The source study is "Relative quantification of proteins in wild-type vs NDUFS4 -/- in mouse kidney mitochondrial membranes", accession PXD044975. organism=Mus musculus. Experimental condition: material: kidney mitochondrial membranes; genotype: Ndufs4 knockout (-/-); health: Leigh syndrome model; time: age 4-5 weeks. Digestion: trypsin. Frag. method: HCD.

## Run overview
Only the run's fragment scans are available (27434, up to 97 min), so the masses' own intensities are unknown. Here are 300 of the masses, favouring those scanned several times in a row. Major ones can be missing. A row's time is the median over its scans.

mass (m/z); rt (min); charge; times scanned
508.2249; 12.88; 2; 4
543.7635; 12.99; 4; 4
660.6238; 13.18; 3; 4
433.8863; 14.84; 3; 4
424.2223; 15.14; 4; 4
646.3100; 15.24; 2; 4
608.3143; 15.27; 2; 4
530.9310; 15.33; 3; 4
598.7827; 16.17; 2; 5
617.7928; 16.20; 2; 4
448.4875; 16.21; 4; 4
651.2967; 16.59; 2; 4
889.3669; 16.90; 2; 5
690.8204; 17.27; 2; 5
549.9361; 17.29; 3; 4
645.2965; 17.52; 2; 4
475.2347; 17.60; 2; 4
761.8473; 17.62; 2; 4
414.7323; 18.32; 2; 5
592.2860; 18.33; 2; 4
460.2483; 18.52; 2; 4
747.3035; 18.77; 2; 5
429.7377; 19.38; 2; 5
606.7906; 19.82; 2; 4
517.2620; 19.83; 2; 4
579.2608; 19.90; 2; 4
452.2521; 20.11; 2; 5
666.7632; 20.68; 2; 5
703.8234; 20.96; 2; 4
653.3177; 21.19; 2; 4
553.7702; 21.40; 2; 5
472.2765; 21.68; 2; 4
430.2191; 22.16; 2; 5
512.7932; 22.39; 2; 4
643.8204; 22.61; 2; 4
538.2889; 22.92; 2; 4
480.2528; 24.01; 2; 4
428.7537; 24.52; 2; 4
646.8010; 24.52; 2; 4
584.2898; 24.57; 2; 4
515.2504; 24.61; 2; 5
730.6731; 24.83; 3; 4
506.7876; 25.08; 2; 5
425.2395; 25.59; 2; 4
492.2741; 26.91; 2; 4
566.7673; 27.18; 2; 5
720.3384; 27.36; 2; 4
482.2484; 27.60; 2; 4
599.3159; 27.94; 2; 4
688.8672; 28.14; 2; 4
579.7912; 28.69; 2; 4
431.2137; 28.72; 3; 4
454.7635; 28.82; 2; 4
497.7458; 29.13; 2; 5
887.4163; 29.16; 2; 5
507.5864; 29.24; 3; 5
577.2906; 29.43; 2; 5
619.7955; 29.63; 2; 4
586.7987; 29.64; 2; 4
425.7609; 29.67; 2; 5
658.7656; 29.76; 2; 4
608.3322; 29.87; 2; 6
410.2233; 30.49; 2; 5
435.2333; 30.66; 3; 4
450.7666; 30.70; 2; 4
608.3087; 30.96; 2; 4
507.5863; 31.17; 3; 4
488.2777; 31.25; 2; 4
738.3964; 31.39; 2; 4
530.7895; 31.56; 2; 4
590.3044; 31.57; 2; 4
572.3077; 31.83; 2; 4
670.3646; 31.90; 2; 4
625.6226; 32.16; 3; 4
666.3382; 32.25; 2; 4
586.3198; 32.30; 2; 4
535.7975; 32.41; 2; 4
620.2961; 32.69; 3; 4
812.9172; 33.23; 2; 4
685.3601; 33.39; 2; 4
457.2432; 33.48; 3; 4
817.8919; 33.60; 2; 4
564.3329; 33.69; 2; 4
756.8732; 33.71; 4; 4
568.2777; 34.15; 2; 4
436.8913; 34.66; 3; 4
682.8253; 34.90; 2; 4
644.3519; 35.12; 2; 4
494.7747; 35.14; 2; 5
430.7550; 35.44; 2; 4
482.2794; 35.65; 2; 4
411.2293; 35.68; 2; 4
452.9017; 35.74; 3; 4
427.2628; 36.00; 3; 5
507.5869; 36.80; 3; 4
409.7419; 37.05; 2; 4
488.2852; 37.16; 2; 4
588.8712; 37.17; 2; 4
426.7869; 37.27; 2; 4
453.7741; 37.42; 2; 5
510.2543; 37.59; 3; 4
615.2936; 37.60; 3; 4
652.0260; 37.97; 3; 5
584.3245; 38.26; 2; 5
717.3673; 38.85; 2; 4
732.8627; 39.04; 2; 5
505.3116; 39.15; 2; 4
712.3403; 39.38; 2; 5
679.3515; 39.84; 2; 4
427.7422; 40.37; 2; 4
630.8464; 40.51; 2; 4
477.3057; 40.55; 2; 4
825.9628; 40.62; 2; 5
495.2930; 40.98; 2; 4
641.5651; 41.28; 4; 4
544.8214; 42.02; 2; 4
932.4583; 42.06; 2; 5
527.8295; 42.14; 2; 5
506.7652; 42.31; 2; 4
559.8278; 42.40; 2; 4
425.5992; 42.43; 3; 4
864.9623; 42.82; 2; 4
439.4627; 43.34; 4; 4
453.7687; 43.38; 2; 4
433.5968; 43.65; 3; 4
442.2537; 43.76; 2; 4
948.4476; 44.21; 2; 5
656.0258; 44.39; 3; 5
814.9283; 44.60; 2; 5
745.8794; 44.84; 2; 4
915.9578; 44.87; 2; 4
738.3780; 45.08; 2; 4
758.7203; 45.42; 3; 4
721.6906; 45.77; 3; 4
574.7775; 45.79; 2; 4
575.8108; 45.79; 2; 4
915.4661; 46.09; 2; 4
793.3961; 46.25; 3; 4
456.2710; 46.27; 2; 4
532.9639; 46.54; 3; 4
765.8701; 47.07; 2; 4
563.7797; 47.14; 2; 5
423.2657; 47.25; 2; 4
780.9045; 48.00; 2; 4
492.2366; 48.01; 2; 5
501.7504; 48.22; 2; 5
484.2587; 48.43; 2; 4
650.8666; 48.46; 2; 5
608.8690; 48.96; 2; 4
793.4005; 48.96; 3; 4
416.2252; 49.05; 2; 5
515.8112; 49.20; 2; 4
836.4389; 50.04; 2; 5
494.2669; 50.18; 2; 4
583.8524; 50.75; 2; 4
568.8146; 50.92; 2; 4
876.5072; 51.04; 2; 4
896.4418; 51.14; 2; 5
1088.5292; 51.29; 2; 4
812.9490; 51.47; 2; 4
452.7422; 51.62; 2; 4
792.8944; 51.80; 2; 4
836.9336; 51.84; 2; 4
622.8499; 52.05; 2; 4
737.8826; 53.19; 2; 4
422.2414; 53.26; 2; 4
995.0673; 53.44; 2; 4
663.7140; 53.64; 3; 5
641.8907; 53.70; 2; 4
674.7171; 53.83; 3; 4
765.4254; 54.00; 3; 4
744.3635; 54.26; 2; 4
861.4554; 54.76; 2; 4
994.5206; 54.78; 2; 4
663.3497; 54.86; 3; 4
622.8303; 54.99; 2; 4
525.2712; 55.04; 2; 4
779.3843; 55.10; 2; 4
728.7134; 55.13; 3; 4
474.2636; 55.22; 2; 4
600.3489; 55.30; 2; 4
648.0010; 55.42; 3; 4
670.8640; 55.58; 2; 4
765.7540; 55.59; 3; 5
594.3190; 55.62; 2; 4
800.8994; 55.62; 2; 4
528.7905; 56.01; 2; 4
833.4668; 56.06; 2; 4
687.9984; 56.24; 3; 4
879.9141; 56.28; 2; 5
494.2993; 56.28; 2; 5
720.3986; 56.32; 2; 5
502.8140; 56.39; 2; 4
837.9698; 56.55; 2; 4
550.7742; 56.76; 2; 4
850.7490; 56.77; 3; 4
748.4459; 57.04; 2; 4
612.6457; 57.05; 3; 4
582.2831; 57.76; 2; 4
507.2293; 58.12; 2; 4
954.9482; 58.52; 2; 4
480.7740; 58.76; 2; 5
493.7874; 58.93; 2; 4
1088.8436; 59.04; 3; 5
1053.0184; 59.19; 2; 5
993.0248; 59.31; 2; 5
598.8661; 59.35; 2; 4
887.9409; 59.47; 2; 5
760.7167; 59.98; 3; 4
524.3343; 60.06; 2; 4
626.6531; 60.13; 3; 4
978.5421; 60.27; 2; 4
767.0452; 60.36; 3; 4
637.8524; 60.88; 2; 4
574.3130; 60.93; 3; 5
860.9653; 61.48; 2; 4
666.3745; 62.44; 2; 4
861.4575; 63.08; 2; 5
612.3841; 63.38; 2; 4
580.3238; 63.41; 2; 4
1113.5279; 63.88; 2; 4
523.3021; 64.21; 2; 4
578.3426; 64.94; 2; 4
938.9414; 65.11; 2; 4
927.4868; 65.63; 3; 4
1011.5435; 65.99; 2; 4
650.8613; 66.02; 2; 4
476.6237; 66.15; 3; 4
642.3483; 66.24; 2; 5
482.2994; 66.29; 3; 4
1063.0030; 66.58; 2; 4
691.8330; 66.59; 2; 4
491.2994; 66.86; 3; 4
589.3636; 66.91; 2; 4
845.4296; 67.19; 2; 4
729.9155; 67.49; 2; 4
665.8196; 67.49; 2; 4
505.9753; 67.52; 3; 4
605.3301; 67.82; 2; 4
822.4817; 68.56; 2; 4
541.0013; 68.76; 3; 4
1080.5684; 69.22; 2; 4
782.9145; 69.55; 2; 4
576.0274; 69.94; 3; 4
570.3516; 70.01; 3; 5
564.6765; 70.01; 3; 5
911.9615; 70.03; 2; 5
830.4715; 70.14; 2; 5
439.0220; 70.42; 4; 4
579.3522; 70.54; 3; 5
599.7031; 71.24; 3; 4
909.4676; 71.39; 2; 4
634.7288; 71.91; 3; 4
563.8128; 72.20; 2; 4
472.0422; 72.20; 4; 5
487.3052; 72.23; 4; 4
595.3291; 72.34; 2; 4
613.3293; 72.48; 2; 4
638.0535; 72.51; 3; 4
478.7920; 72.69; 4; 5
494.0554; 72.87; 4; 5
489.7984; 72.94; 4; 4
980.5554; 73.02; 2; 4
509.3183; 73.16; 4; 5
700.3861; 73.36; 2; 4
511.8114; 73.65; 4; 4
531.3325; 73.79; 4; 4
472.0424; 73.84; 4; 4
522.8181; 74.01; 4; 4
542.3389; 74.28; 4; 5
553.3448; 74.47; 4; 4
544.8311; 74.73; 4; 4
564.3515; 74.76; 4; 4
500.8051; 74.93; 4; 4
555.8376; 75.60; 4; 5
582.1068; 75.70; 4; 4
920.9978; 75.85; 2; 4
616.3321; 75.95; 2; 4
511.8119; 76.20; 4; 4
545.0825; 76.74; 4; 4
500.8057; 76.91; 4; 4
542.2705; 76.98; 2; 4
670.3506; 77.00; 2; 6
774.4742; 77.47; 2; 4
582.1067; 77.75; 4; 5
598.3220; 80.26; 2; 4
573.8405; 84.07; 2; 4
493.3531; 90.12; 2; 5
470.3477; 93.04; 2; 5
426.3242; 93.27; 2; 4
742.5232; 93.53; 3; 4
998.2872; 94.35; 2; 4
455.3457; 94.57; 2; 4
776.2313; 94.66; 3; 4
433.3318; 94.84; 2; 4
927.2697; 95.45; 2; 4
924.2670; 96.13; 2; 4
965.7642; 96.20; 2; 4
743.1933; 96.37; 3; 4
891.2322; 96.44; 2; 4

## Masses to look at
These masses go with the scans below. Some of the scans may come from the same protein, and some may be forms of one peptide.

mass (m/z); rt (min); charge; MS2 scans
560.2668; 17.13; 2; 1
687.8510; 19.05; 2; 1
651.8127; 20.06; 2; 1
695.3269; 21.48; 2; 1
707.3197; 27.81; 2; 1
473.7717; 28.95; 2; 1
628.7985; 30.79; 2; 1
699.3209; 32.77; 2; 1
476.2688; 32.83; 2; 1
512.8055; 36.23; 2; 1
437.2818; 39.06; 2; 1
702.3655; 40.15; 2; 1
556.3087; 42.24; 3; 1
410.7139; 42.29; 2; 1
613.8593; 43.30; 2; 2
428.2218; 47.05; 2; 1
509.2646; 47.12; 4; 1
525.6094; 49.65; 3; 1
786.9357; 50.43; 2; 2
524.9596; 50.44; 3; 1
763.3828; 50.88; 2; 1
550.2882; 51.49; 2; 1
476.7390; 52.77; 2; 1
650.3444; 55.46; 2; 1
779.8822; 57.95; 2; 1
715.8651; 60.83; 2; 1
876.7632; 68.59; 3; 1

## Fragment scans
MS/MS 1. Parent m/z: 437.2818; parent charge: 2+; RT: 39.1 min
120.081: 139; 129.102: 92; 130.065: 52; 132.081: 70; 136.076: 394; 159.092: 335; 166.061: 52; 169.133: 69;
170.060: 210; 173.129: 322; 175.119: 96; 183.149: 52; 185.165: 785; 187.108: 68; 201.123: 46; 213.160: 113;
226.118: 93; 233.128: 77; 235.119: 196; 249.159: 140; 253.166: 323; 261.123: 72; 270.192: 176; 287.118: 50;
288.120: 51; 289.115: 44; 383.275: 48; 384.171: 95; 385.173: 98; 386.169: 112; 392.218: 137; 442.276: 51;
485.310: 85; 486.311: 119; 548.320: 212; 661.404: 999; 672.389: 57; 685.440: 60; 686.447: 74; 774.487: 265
Suggested sequence: VILRPYL [95%]
Assignments: Y immonium 136.076; a(2) 185.165; b(2) 213.160; internal PY-CO 233.128; internal PY 261.123; internal LR 270.192; internal ILR 383.275; y(3) 392.218; y(4) 548.320; y(5) 661.404; y(6) 774.487

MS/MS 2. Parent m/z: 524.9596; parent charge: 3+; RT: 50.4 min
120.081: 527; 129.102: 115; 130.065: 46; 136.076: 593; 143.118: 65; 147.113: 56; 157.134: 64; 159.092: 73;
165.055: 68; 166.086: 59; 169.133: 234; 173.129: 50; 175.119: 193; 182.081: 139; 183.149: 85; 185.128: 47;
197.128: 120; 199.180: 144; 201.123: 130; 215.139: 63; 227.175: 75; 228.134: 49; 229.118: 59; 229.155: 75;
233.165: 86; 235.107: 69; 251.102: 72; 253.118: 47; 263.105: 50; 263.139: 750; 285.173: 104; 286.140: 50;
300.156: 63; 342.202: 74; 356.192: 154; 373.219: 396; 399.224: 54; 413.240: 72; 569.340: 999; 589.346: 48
Suggested sequence: LLDAVDTYIPVPTR [90%]
Assignments: Y immonium 136.076; internal PV-CO 169.133; y(1) 175.119; internal PV 197.128; a(2) 199.180; internal LD-CO 201.123; b(2) 227.175; y(4)-NH3++ 228.134; internal LD 229.118; y(5)++ 285.173; internal DAV 286.140; internal LDA 300.156; b(3) 342.202; y(3)-NH3 356.192; y(3) 373.219; internal LDAV 399.224; b(4) 413.240; y(5) 569.340

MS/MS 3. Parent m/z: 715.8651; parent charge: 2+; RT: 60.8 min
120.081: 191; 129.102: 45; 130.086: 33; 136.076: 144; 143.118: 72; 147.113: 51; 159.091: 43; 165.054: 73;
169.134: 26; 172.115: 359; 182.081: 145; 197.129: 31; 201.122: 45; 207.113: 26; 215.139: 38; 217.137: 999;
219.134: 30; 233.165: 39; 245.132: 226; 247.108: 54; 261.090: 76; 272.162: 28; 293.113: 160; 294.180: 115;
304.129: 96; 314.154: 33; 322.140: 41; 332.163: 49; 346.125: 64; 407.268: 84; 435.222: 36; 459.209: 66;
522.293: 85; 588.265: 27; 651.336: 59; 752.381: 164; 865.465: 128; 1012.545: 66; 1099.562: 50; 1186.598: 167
Suggested sequence: MLSSFLTEDLFK [99%]
Assignments: F immonium 120.081; y(1)-H2O 129.102; y(1)-NH3 130.086; y(1) 147.113; internal LT-H2O 197.129; internal LS 201.122; internal LT 215.139; a(2) 217.137; b(2) 245.132; y(2) 294.180; internal SSF-H2O 304.129; b(3)-H2O 314.154; internal SSF 322.140; b(3) 332.163; internal TED 346.125; y(3) 407.268; internal LSSF 435.222; internal LTED 459.209; y(4) 522.293; y(5) 651.336; y(6) 752.381; y(7) 865.465; y(8) 1012.545; y(9) 1099.562; y(10) 1186.598

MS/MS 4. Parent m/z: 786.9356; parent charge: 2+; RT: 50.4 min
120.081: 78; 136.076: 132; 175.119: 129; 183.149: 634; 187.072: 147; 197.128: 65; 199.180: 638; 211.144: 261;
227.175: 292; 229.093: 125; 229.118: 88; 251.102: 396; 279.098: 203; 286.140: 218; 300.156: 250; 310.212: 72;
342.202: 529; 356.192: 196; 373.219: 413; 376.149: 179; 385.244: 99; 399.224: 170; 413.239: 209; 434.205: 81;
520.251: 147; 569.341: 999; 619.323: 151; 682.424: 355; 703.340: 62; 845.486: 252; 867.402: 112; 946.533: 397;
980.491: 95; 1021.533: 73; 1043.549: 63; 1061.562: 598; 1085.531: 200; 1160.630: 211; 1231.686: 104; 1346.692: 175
The same neutral mass as scan 2, at another charge and at about the same time. Recurring here: scan 2's b(2), b(3), b(4), y(1), y(3) and y(5).
Suggested sequence: LLDAVDTYIPVPTR [99%]
Assignments: Y immonium 136.076; y(1) 175.119; internal IP-CO 183.149; internal DA 187.072; internal PV 197.128; a(2) 199.180; internal IP 211.144; b(2) 227.175; internal LD 229.118; internal DAV 286.140; internal LDA 300.156; internal IPV 310.212; b(3) 342.202; y(3)-NH3 356.192; y(3) 373.219; a(4) 385.244; internal LDAV 399.224; b(4) 413.239; y(5) 569.341; y(6) 682.424; y(7) 845.486; y(8) 946.533; y(9)-H2O 1043.549; y(9) 1061.562; y(10) 1160.630; y(12) 1346.692

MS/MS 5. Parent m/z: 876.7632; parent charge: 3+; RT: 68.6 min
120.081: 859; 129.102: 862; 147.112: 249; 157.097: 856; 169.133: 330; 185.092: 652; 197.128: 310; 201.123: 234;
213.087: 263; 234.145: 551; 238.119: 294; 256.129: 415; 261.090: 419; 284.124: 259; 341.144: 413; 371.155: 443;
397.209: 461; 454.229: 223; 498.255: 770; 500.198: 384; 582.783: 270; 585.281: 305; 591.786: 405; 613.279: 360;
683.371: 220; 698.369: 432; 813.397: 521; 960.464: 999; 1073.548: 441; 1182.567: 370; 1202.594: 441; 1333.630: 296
Suggested sequence: SPADEIKTPDQIMELFDSITYSK [99%]
Assignments: F immonium 120.081; y(1)-H2O 129.102; y(1) 147.112; a(2) 157.097; b(2) 185.092; internal SI 201.123; internal PD 213.087; y(2) 234.145; b(3)-H2O 238.119; b(3) 256.129; internal ME 261.090; internal PAD 284.124; internal PDQ 341.144; b(4) 371.155; y(3) 397.209; internal PDQI 454.229; y(4) 498.255; b(5) 500.198; b(11)-H2O++ 582.783; b(11)++ 591.786; b(6) 613.279; y(6) 698.369; y(7) 813.397; y(8) 960.464; y(9) 1073.548; b(11) 1182.567; y(10) 1202.594; y(11) 1333.630

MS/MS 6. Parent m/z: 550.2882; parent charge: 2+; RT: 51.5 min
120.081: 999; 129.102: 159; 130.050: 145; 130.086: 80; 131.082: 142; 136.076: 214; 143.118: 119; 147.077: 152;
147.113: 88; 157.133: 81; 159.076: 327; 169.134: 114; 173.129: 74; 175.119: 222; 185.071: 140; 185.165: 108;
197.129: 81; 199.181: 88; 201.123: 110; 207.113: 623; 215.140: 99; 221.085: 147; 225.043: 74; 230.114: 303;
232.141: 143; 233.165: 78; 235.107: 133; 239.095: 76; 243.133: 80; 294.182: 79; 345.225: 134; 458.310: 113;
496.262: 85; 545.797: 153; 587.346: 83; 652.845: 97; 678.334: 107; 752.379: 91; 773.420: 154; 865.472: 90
Relative to scan 3, this peptide measures about 331.15 Da lighter. The peaks in common include that scan's y(1), y(2), y(6) and y(7).
Suggested sequence: SFLTEDLFK [70%]
Assignments: F immonium 120.081; y(1)-H2O 129.102; y(1)-NH3 130.086; y(1) 147.113; a(2) 207.113; b(2) 235.107; y(2) 294.182; y(6) 752.379; y(7) 865.472

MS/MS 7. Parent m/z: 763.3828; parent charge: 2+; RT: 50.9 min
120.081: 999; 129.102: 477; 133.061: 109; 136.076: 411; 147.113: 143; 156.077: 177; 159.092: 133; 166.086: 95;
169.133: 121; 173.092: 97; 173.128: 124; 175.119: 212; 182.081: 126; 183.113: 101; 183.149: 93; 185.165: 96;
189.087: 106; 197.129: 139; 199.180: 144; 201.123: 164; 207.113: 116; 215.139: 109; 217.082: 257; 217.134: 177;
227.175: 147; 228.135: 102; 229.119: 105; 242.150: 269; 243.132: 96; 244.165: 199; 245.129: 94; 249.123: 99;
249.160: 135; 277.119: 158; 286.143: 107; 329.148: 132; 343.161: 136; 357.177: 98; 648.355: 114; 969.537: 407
Suggested sequence: none found

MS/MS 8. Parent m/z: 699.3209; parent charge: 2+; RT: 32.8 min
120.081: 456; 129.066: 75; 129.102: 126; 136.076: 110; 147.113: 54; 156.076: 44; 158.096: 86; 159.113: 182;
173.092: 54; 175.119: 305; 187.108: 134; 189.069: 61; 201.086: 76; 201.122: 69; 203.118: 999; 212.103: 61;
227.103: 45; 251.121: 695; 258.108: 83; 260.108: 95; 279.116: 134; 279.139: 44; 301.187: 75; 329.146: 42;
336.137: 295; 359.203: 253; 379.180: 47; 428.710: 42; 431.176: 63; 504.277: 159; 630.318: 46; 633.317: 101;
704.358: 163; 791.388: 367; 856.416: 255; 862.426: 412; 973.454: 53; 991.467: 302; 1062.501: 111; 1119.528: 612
Suggested sequence: FMGAEASAESIER [99%]
Assignments: F immonium 120.081; internal GA 129.066; internal AE-CO 173.092; y(1) 175.119; internal MG 189.069; internal AE 201.086; internal SI 201.122; a(2) 251.121; internal GAE 258.108; internal MGA 260.108; b(2) 279.116; internal GAEA 329.146; b(3) 336.137; y(4) 504.277; y(5) 633.317; y(6) 704.358; y(7) 791.388; y(8) 862.426; y(9)-H2O 973.454; y(9) 991.467; y(10) 1062.501; y(11) 1119.528

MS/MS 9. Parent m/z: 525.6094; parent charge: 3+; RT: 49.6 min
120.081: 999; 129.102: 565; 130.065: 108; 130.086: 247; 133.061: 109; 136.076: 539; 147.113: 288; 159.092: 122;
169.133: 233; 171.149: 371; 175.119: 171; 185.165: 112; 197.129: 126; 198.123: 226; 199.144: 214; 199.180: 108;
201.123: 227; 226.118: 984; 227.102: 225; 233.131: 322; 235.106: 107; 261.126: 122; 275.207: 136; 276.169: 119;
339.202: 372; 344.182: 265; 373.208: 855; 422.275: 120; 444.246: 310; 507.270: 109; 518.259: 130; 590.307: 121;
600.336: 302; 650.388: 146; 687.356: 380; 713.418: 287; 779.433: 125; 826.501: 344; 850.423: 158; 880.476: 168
Suggested sequence: M[Oxidation]LSSFLTEDLFKK [99%]
Assignments: F immonium 120.081; y(1)-H2O 129.102; y(1)-NH3 130.086; y(1) 147.113; b(2)-CH4SO 197.129; a(2) 233.131; b(2) 261.126; y(2) 275.207; internal LTE 344.182; y(3) 422.275; b(5)-CH4SO 518.259; y(5) 650.388; y(6) 779.433; y(7) 880.476

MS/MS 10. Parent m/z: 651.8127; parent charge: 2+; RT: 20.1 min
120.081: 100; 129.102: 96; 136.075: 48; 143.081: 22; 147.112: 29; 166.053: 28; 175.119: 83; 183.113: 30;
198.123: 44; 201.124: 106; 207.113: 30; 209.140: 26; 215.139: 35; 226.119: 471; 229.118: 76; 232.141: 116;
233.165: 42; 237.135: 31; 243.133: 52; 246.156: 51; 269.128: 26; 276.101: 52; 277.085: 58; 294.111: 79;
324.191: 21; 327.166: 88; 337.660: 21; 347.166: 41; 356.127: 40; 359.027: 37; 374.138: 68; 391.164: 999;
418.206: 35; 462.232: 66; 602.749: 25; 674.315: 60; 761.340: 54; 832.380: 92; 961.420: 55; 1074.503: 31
Suggested sequence: EVIEASPDGTER [99%]
Assignments: y(1) 175.119; a(2) 201.124; b(2) 229.118; b(3)-H2O 324.191; y(6)++ 337.660; y(4) 462.232; y(6) 674.315; y(7) 761.340; y(8) 832.380; y(9) 961.420; y(10) 1074.503

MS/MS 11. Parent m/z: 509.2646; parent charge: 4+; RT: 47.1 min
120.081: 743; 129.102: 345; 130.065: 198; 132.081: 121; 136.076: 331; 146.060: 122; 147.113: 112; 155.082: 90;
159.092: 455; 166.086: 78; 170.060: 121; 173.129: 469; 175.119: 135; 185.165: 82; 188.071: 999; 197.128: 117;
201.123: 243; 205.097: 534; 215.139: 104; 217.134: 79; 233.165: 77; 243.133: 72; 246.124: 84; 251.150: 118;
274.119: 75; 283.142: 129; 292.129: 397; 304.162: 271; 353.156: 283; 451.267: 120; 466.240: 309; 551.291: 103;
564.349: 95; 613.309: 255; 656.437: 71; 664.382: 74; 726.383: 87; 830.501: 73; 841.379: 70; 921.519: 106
Suggested sequence: VLKPGGAFYFIDHVADER [60%]
Assignments: F immonium 120.081; Y immonium 136.076; y(1) 175.119; a(2) 185.165; y(2) 304.162; y(7) 841.379

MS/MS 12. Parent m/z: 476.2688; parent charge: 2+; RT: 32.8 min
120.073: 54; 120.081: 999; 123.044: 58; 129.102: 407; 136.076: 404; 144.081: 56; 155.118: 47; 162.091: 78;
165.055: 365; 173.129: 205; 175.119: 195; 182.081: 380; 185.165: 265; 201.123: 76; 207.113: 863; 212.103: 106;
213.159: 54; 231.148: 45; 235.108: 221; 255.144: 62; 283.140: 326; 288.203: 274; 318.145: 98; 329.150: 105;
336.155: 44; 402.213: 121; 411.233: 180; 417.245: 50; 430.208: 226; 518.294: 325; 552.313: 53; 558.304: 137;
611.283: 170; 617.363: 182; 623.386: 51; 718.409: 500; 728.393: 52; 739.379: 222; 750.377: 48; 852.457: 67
Suggested sequence: VLKPGGAFY [99%]
Assignments: F immonium 120.081; Y immonium 136.076; y(1) 182.081; a(2) 185.165; internal PGG 212.103; b(2) 213.159; internal PGGA 283.140; y(2) 329.150; internal PGGAF 430.208; y(6) 611.283; b(7) 623.386; y(7) 739.379; y(8) 852.457

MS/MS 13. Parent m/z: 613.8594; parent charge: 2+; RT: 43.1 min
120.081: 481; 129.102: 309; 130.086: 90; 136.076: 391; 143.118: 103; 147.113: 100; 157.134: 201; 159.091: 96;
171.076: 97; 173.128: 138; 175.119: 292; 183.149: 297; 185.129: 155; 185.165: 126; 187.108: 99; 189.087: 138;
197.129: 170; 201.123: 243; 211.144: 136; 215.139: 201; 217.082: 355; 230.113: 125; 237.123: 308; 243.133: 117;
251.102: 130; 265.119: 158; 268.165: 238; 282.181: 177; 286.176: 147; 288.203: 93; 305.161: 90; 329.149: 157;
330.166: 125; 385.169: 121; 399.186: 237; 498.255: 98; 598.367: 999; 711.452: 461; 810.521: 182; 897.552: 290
Suggested sequence: TDLSVIPVINR [99%]
Assignments: y(1) 175.119; a(2) 189.087; b(2) 217.082; b(3) 330.166; b(4)-H2O 399.186; b(5)-H2O 498.255; y(5) 598.367; y(6) 711.452; y(7) 810.521; y(8) 897.552

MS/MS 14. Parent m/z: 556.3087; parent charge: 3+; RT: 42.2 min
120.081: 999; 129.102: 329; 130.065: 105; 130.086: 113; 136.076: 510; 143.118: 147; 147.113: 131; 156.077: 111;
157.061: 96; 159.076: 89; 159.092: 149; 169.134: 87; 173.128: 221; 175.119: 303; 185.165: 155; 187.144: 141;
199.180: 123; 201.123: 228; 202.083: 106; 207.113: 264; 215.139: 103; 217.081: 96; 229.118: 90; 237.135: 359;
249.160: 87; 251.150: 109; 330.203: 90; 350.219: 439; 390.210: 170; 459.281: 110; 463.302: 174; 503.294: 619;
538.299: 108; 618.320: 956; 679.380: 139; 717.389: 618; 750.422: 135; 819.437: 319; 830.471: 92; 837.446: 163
Suggested sequence: VHLISEASLVDLNTR [99%]
Assignments: internal AS 159.076; internal IS-CO 173.128; y(1) 175.119; internal IS 201.123; internal SE 217.081; internal DL 229.118; b(2) 237.135; internal HL 251.150; b(3) 350.219; y(3) 390.210; b(4) 463.302; y(4) 503.294; y(5) 618.320; b(6) 679.380; y(6) 717.389; b(8)-H2O 819.437; y(7) 830.471; b(8) 837.446

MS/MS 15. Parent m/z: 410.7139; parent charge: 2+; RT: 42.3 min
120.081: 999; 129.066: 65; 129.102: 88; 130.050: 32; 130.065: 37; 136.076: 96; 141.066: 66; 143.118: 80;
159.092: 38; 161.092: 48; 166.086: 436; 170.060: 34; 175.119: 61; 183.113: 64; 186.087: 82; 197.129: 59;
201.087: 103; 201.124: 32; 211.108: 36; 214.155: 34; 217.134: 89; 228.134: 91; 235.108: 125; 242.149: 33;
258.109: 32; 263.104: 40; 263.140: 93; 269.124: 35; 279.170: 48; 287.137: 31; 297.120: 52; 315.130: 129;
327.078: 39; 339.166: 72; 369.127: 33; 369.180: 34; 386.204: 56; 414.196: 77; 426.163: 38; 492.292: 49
Suggested sequence: GGAEVQIF [98%]
Assignments: F immonium 120.081; internal GA 129.066; y(1) 166.086; b(3) 186.087; internal AE 201.087; internal QI-CO 214.155; internal VQ 228.134; internal QI 242.149; internal GAE 258.109; y(2) 279.170; a(4) 287.137; b(4)-H2O 297.120; b(4) 315.130; a(5) 386.204; b(5) 414.196

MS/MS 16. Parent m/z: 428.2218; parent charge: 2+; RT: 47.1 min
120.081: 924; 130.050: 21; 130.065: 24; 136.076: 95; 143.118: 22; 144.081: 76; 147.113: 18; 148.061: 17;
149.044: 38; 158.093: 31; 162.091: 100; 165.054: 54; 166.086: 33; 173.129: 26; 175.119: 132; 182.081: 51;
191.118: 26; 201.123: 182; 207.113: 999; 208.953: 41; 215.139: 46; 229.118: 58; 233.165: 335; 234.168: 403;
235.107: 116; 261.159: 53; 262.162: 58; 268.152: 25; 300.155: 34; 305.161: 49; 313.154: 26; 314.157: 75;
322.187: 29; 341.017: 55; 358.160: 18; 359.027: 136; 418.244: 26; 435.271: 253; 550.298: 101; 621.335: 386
Suggested sequence: SFADLFR [99%]
Assignments: F immonium 120.081; y(1)-NH3 158.093; y(1) 175.119; internal DL-CO 201.123; a(2) 207.113; internal DL 229.118; internal LF-CO 233.165; b(2) 235.107; internal LF 261.159; internal ADL 300.155; y(2)-NH3 305.161; y(2) 322.187; y(3)-NH3 418.244; y(3) 435.271; y(4) 550.298; y(5) 621.335

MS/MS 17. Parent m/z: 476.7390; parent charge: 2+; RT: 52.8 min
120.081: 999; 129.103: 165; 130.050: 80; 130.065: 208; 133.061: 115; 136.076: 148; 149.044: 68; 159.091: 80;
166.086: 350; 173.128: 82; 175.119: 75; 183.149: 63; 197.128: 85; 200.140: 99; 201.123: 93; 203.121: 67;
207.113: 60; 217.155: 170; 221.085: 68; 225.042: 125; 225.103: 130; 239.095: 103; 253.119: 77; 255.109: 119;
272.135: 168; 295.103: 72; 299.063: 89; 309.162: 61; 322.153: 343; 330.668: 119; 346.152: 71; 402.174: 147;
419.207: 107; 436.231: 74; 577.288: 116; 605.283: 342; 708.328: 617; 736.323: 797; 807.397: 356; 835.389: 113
Suggested sequence: DRFWMVV [95%]
Assignments: F immonium 120.081; W immonium 159.091; y(2) 217.155; b(2)-NH3 255.109; b(2) 272.135; b(3)-NH3 402.174; b(3) 419.207; a(4) 577.288; b(4) 605.283; a(5) 708.328; b(5) 736.323; a(6) 807.397; b(6) 835.389

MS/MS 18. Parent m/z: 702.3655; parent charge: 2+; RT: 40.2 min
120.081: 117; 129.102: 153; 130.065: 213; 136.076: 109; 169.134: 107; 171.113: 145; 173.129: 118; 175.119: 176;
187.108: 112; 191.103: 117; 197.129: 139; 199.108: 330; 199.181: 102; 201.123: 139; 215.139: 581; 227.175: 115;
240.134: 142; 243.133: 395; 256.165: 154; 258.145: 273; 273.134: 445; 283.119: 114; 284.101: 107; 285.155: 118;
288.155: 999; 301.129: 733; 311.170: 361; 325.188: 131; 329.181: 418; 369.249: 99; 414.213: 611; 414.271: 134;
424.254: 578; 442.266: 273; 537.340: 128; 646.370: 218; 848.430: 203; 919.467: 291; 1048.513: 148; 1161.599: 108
Suggested sequence: EILEASDGIMVAR [98%]
Assignments: y(1) 175.119; a(2) 215.139; b(2) 243.133; y(6) 646.370; y(8) 848.430; y(9) 919.467; y(10) 1048.513; y(11) 1161.599

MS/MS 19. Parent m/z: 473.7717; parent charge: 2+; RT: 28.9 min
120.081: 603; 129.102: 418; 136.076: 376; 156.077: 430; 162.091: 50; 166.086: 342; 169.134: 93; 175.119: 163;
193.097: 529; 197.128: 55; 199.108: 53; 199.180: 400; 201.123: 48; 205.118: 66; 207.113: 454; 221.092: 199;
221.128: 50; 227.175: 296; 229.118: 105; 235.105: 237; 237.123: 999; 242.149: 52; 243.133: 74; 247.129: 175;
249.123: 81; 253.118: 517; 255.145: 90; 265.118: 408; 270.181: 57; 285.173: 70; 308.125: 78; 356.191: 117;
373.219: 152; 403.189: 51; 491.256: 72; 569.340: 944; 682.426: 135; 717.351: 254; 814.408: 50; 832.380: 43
Compared with scan 4, this peptide measures about 626.33 Da lighter. Recurring here: that scan's y(1), y(3), y(5) and y(6).
Suggested sequence: TYIPVPTR [95%]
Assignments: Y immonium 136.076; y(1) 175.119; a(2) 237.123; b(2) 265.118; y(5)++ 285.173; y(3)-NH3 356.191; y(3) 373.219; y(5) 569.340; y(6) 682.426

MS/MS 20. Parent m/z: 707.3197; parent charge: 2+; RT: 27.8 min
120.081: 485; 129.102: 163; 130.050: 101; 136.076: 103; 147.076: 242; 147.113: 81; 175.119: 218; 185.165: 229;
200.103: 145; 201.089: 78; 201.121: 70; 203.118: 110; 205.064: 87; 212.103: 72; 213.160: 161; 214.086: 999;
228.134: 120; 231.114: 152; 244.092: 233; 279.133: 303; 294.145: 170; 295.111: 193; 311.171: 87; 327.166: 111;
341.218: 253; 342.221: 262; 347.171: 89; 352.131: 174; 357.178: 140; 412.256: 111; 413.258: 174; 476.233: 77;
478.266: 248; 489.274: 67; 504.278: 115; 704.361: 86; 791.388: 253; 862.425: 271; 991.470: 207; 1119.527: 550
Relative to scan 8, the neutral mass is about 16.00 Da heavier. The peaks in common include scan 8's y(1), y(4), y(6), y(7), y(8), y(9) and y(11). Shifted by that mass: scan 8's b(2) to 295.111, b(3) to 352.131.
Suggested sequence: FM[Oxidation]GAEASAESIER [99%]
Assignments: F immonium 120.081; y(1) 175.119; b(2)-CH4SO 231.114; b(2) 295.111; b(3) 352.131; y(4) 504.278; y(6) 704.361; y(7) 791.388; y(8) 862.425; y(9) 991.470; y(11) 1119.527

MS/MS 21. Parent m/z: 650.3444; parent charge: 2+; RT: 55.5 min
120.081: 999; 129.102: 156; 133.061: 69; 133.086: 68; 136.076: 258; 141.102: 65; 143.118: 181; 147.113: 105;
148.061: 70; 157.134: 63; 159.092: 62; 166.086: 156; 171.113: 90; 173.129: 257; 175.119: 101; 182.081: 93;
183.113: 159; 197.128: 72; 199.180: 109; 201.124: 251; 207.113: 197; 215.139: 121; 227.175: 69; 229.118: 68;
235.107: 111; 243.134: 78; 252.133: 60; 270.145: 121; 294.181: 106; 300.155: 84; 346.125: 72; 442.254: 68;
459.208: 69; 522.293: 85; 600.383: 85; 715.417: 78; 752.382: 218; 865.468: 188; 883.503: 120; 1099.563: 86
Compared with scan 3, the neutral mass is about 131.04 Da lighter. Shared peaks include that scan's y(1), y(2), y(4), y(6), y(7) and y(9). Shifted by that mass: that scan's b(3) to 201.124 (b(2) here).
Suggested sequence: LSSFLTEDLFK [99%]
Assignments: F immonium 120.081; y(1)-H2O 129.102; y(1) 147.113; a(2) 173.129; b(2)-H2O 183.113; internal LT-H2O 197.128; b(2) 201.124; internal SF-CO 207.113; internal LT 215.139; internal DL 229.118; internal SF 235.107; b(3)-H2O 270.145; y(2) 294.181; internal TED 346.125; internal LTED 459.208; y(4) 522.293; y(6) 752.382; y(7) 865.468; y(9) 1099.563

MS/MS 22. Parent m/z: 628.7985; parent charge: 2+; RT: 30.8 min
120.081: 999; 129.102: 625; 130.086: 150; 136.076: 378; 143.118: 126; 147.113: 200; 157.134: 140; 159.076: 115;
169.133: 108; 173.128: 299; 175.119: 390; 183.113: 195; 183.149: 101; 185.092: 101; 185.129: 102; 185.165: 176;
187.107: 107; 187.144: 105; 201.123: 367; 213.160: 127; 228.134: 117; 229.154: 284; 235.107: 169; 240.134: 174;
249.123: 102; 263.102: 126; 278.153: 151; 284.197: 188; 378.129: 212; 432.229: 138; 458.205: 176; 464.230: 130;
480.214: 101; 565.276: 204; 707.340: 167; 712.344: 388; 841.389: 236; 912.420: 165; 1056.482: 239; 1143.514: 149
Suggested sequence: LSGSAEFTGMTR [99%]
Assignments: F immonium 120.081; internal SA 159.076; a(2) 173.128; y(1) 175.119; b(2)-H2O 183.113; b(2) 201.123; b(3)-H2O 240.134; internal FT 249.123; y(4) 464.230; y(5) 565.276; y(6) 712.344; y(7) 841.389; y(8) 912.420; y(10) 1056.482; y(11) 1143.514

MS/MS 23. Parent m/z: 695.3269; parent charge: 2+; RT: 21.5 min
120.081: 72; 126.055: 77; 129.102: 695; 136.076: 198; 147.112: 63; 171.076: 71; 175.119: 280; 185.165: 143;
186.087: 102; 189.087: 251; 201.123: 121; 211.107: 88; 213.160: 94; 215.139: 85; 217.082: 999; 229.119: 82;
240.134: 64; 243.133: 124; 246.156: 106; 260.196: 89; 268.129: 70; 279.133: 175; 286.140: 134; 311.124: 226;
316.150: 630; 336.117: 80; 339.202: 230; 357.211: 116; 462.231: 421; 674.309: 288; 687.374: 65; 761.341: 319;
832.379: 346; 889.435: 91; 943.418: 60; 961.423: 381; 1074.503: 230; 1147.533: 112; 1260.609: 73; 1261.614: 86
Against scan 10, the neutral mass is about 87.03 Da heavier. The peaks in common include that scan's y(1), y(4), y(6), y(7), y(8), y(9) and y(10). Moved by the same mass: scan 10's b(2) to 316.150 (b(3) here).
Suggested sequence: SEVIEASPDGTER [99%]
Assignments: y(1) 175.119; internal VI-CO 185.165; a(2) 189.087; internal EV-CO 201.123; internal EV-H2O 211.107; internal VI 213.160; internal IE-CO 215.139; b(2) 217.082; internal EV 229.119; internal IE 243.133; b(3) 316.150; y(4) 462.231; y(6) 674.309; y(7) 761.341; y(8) 832.379; y(9)-H2O 943.418; y(9) 961.423; y(10) 1074.503

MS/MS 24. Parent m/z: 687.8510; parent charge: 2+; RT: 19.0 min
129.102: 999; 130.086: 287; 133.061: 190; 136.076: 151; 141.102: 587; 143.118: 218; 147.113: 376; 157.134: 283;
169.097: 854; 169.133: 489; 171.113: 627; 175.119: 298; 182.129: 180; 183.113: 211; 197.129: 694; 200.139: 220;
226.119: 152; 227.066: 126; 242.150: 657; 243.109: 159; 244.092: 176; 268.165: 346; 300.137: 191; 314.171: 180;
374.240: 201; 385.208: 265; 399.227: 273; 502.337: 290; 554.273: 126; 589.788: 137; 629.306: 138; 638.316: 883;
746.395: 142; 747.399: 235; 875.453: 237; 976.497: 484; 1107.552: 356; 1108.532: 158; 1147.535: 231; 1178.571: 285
Suggested sequence: VPAMTEEDKNIK [99%]
Assignments: y(1)-H2O 129.102; y(1)-NH3 130.086; internal PA-CO 141.102; y(1) 147.113; internal PA 169.097; a(2) 169.133; b(2) 197.129; b(3) 268.165; internal PAM 300.137; y(3) 374.240; y(4) 502.337; y(9)++ 554.273; y(10)++ 589.788; b(6) 629.306; y(11)++ 638.316; y(6) 746.395; y(7) 875.453; y(8) 976.497; y(10) 1178.571

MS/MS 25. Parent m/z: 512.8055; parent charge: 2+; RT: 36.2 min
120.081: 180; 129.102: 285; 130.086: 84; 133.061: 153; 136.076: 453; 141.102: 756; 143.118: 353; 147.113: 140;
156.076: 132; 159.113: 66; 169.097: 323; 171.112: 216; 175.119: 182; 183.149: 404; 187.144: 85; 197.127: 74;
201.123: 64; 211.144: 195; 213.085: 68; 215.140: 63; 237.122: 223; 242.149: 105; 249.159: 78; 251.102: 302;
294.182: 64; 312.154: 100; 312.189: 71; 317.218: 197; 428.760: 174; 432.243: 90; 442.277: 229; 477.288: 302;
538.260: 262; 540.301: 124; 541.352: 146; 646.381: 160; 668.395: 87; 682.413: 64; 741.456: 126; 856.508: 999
Suggested sequence: APPLTLDGIK [99%]
Assignments: y(1)-H2O 129.102; y(1)-NH3 130.086; a(2) 141.102; internal GI-CO 143.118; y(1) 147.113; b(2) 169.097; internal GI 171.112; internal PL-CO 183.149; internal LT-CO 187.144; internal LT-H2O 197.127; internal PL 211.144; internal LT 215.140; internal PLT-H2O 294.182; internal PLT 312.189; y(3) 317.218; y(8)++ 428.760; y(4) 432.243; y(9)++ 477.288; internal PLTLD 540.301; y(6) 646.381; y(7)-H2O 741.456; y(8) 856.508

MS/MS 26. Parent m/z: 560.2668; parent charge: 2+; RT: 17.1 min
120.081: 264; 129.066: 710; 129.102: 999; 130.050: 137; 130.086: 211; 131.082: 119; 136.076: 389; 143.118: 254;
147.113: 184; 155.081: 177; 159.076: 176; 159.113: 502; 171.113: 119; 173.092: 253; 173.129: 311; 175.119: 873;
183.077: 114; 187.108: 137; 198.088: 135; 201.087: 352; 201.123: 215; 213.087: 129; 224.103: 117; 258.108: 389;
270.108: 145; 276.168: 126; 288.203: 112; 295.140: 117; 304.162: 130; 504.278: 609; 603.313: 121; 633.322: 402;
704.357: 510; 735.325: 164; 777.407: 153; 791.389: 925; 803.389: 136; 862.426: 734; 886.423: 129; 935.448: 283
Relative to scan 8, the neutral mass is about 278.11 Da lighter. Shared peaks include scan 8's y(1), y(4), y(5), y(6), y(7) and y(8).
Suggested sequence: GAEASAESIER [99%]
Assignments: b(2) 129.066; internal AS-CO 131.082; internal AS 159.076; internal AE-CO 173.092; internal SI-CO 173.129; y(1) 175.119; internal AE-H2O 183.077; internal AE 201.087; internal SI 201.123; b(3) 258.108; y(2) 304.162; y(4) 504.278; y(5) 633.322; y(6) 704.357; y(7) 791.389; y(8) 862.426

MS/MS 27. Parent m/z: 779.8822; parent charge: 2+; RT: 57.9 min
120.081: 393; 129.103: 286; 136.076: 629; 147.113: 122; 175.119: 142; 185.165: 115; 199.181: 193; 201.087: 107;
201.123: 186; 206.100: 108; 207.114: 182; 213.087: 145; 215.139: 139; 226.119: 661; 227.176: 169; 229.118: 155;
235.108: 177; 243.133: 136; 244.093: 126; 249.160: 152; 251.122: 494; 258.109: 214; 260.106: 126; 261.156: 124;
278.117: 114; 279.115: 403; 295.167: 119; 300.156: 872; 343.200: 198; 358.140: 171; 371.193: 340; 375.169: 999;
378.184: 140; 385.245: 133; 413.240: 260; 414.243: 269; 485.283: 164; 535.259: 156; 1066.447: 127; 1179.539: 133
Suggested sequence: GGAEVQIFAPDVPQM [35%]
Assignments: F immonium 120.081; y(2)-H2O 260.106; y(2) 278.117; y(3)-NH3 358.140; y(3) 375.169

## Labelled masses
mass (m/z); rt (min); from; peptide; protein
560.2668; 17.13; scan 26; GAEASAESIER; Slc3a1
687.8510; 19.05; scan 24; VPAMTEEDKNIK; Tufm
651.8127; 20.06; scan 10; EVIEASPDGTER; Lars2
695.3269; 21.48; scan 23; SEVIEASPDGTER; Lars2
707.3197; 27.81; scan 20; FM[Oxidation]GAEASAESIER; Slc3a1
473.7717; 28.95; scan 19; TYIPVPTR; Tufm
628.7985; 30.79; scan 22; LSGSAEFTGMTR; Lars2
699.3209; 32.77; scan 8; FMGAEASAESIER; Slc3a1
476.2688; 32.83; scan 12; VLKPGGAFY; Tmt1a
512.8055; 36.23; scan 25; APPLTLDGIK; Ndufab1
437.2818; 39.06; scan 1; VILRPYL; Anpep
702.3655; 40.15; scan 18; EILEASDGIMVAR; Pkm
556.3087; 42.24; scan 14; VHLISEASLVDLNTR; Mtarc2
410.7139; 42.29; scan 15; GGAEVQIF; Gatd3
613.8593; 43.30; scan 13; TDLSVIPVINR; Anpep
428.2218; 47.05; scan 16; SFADLFR; Slc22a1 (or a close relative)
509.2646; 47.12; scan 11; VLKPGGAFYFIDHVADER (uncertain); a variant or close relative of Tmt1a, if the peptide is right
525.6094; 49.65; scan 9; M[Oxidation]LSSFLTEDLFKK; Anpep
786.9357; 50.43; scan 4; LLDAVDTYIPVPTR; Tufm
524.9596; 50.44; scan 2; LLDAVDTYIPVPTR; Tufm
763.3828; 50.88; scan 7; no label; -
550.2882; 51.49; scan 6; SFLTEDLFK (uncertain); Anpep, if the peptide is right
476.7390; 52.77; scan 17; DRFWMVV; Mtarc2
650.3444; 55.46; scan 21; LSSFLTEDLFK; Anpep
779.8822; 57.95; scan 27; GGAEVQIFAPDVPQM (only a guess); Gatd3, if the peptide is right
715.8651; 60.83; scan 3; MLSSFLTEDLFK; Anpep
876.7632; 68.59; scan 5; SPADEIKTPDQIMELFDSITYSK; Anpep

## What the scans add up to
- Scans 1, 3, 5, 9, 13 and 21: 6 peptides of Aminopeptidase N (Anpep, P97449). These scans cover residues 87-93, 456-478, 485-497 and 647-657 of its 966 residues. Scan 6 may belong here too.
- Scans 2, 4, 19 and 24: 3 peptides of Elongation factor Tu, mitochondrial (Tufm, Q8BFR5). These scans cover residues 239-252 and 439-450 of its 452 residues.
- Scans 8, 20 and 26: 2 peptides of Amino acid transporter heavy chain SLC3A1 (Slc3a1, Q91WV7). These scans cover residues 379-391 of its 685 residues.
- Scans 10, 22 and 23: 3 peptides of Probable leucine--tRNA ligase, mitochondrial (Lars2, Q8VDC0). These scans cover residues 394-418 of its 902 residues.
- Scans 14 and 17: 2 peptides of Mitochondrial amidoxime reducing component 2 (Mtarc2, Q922Q1). These scans cover residues 90-96 and 214-228 of its 338 residues.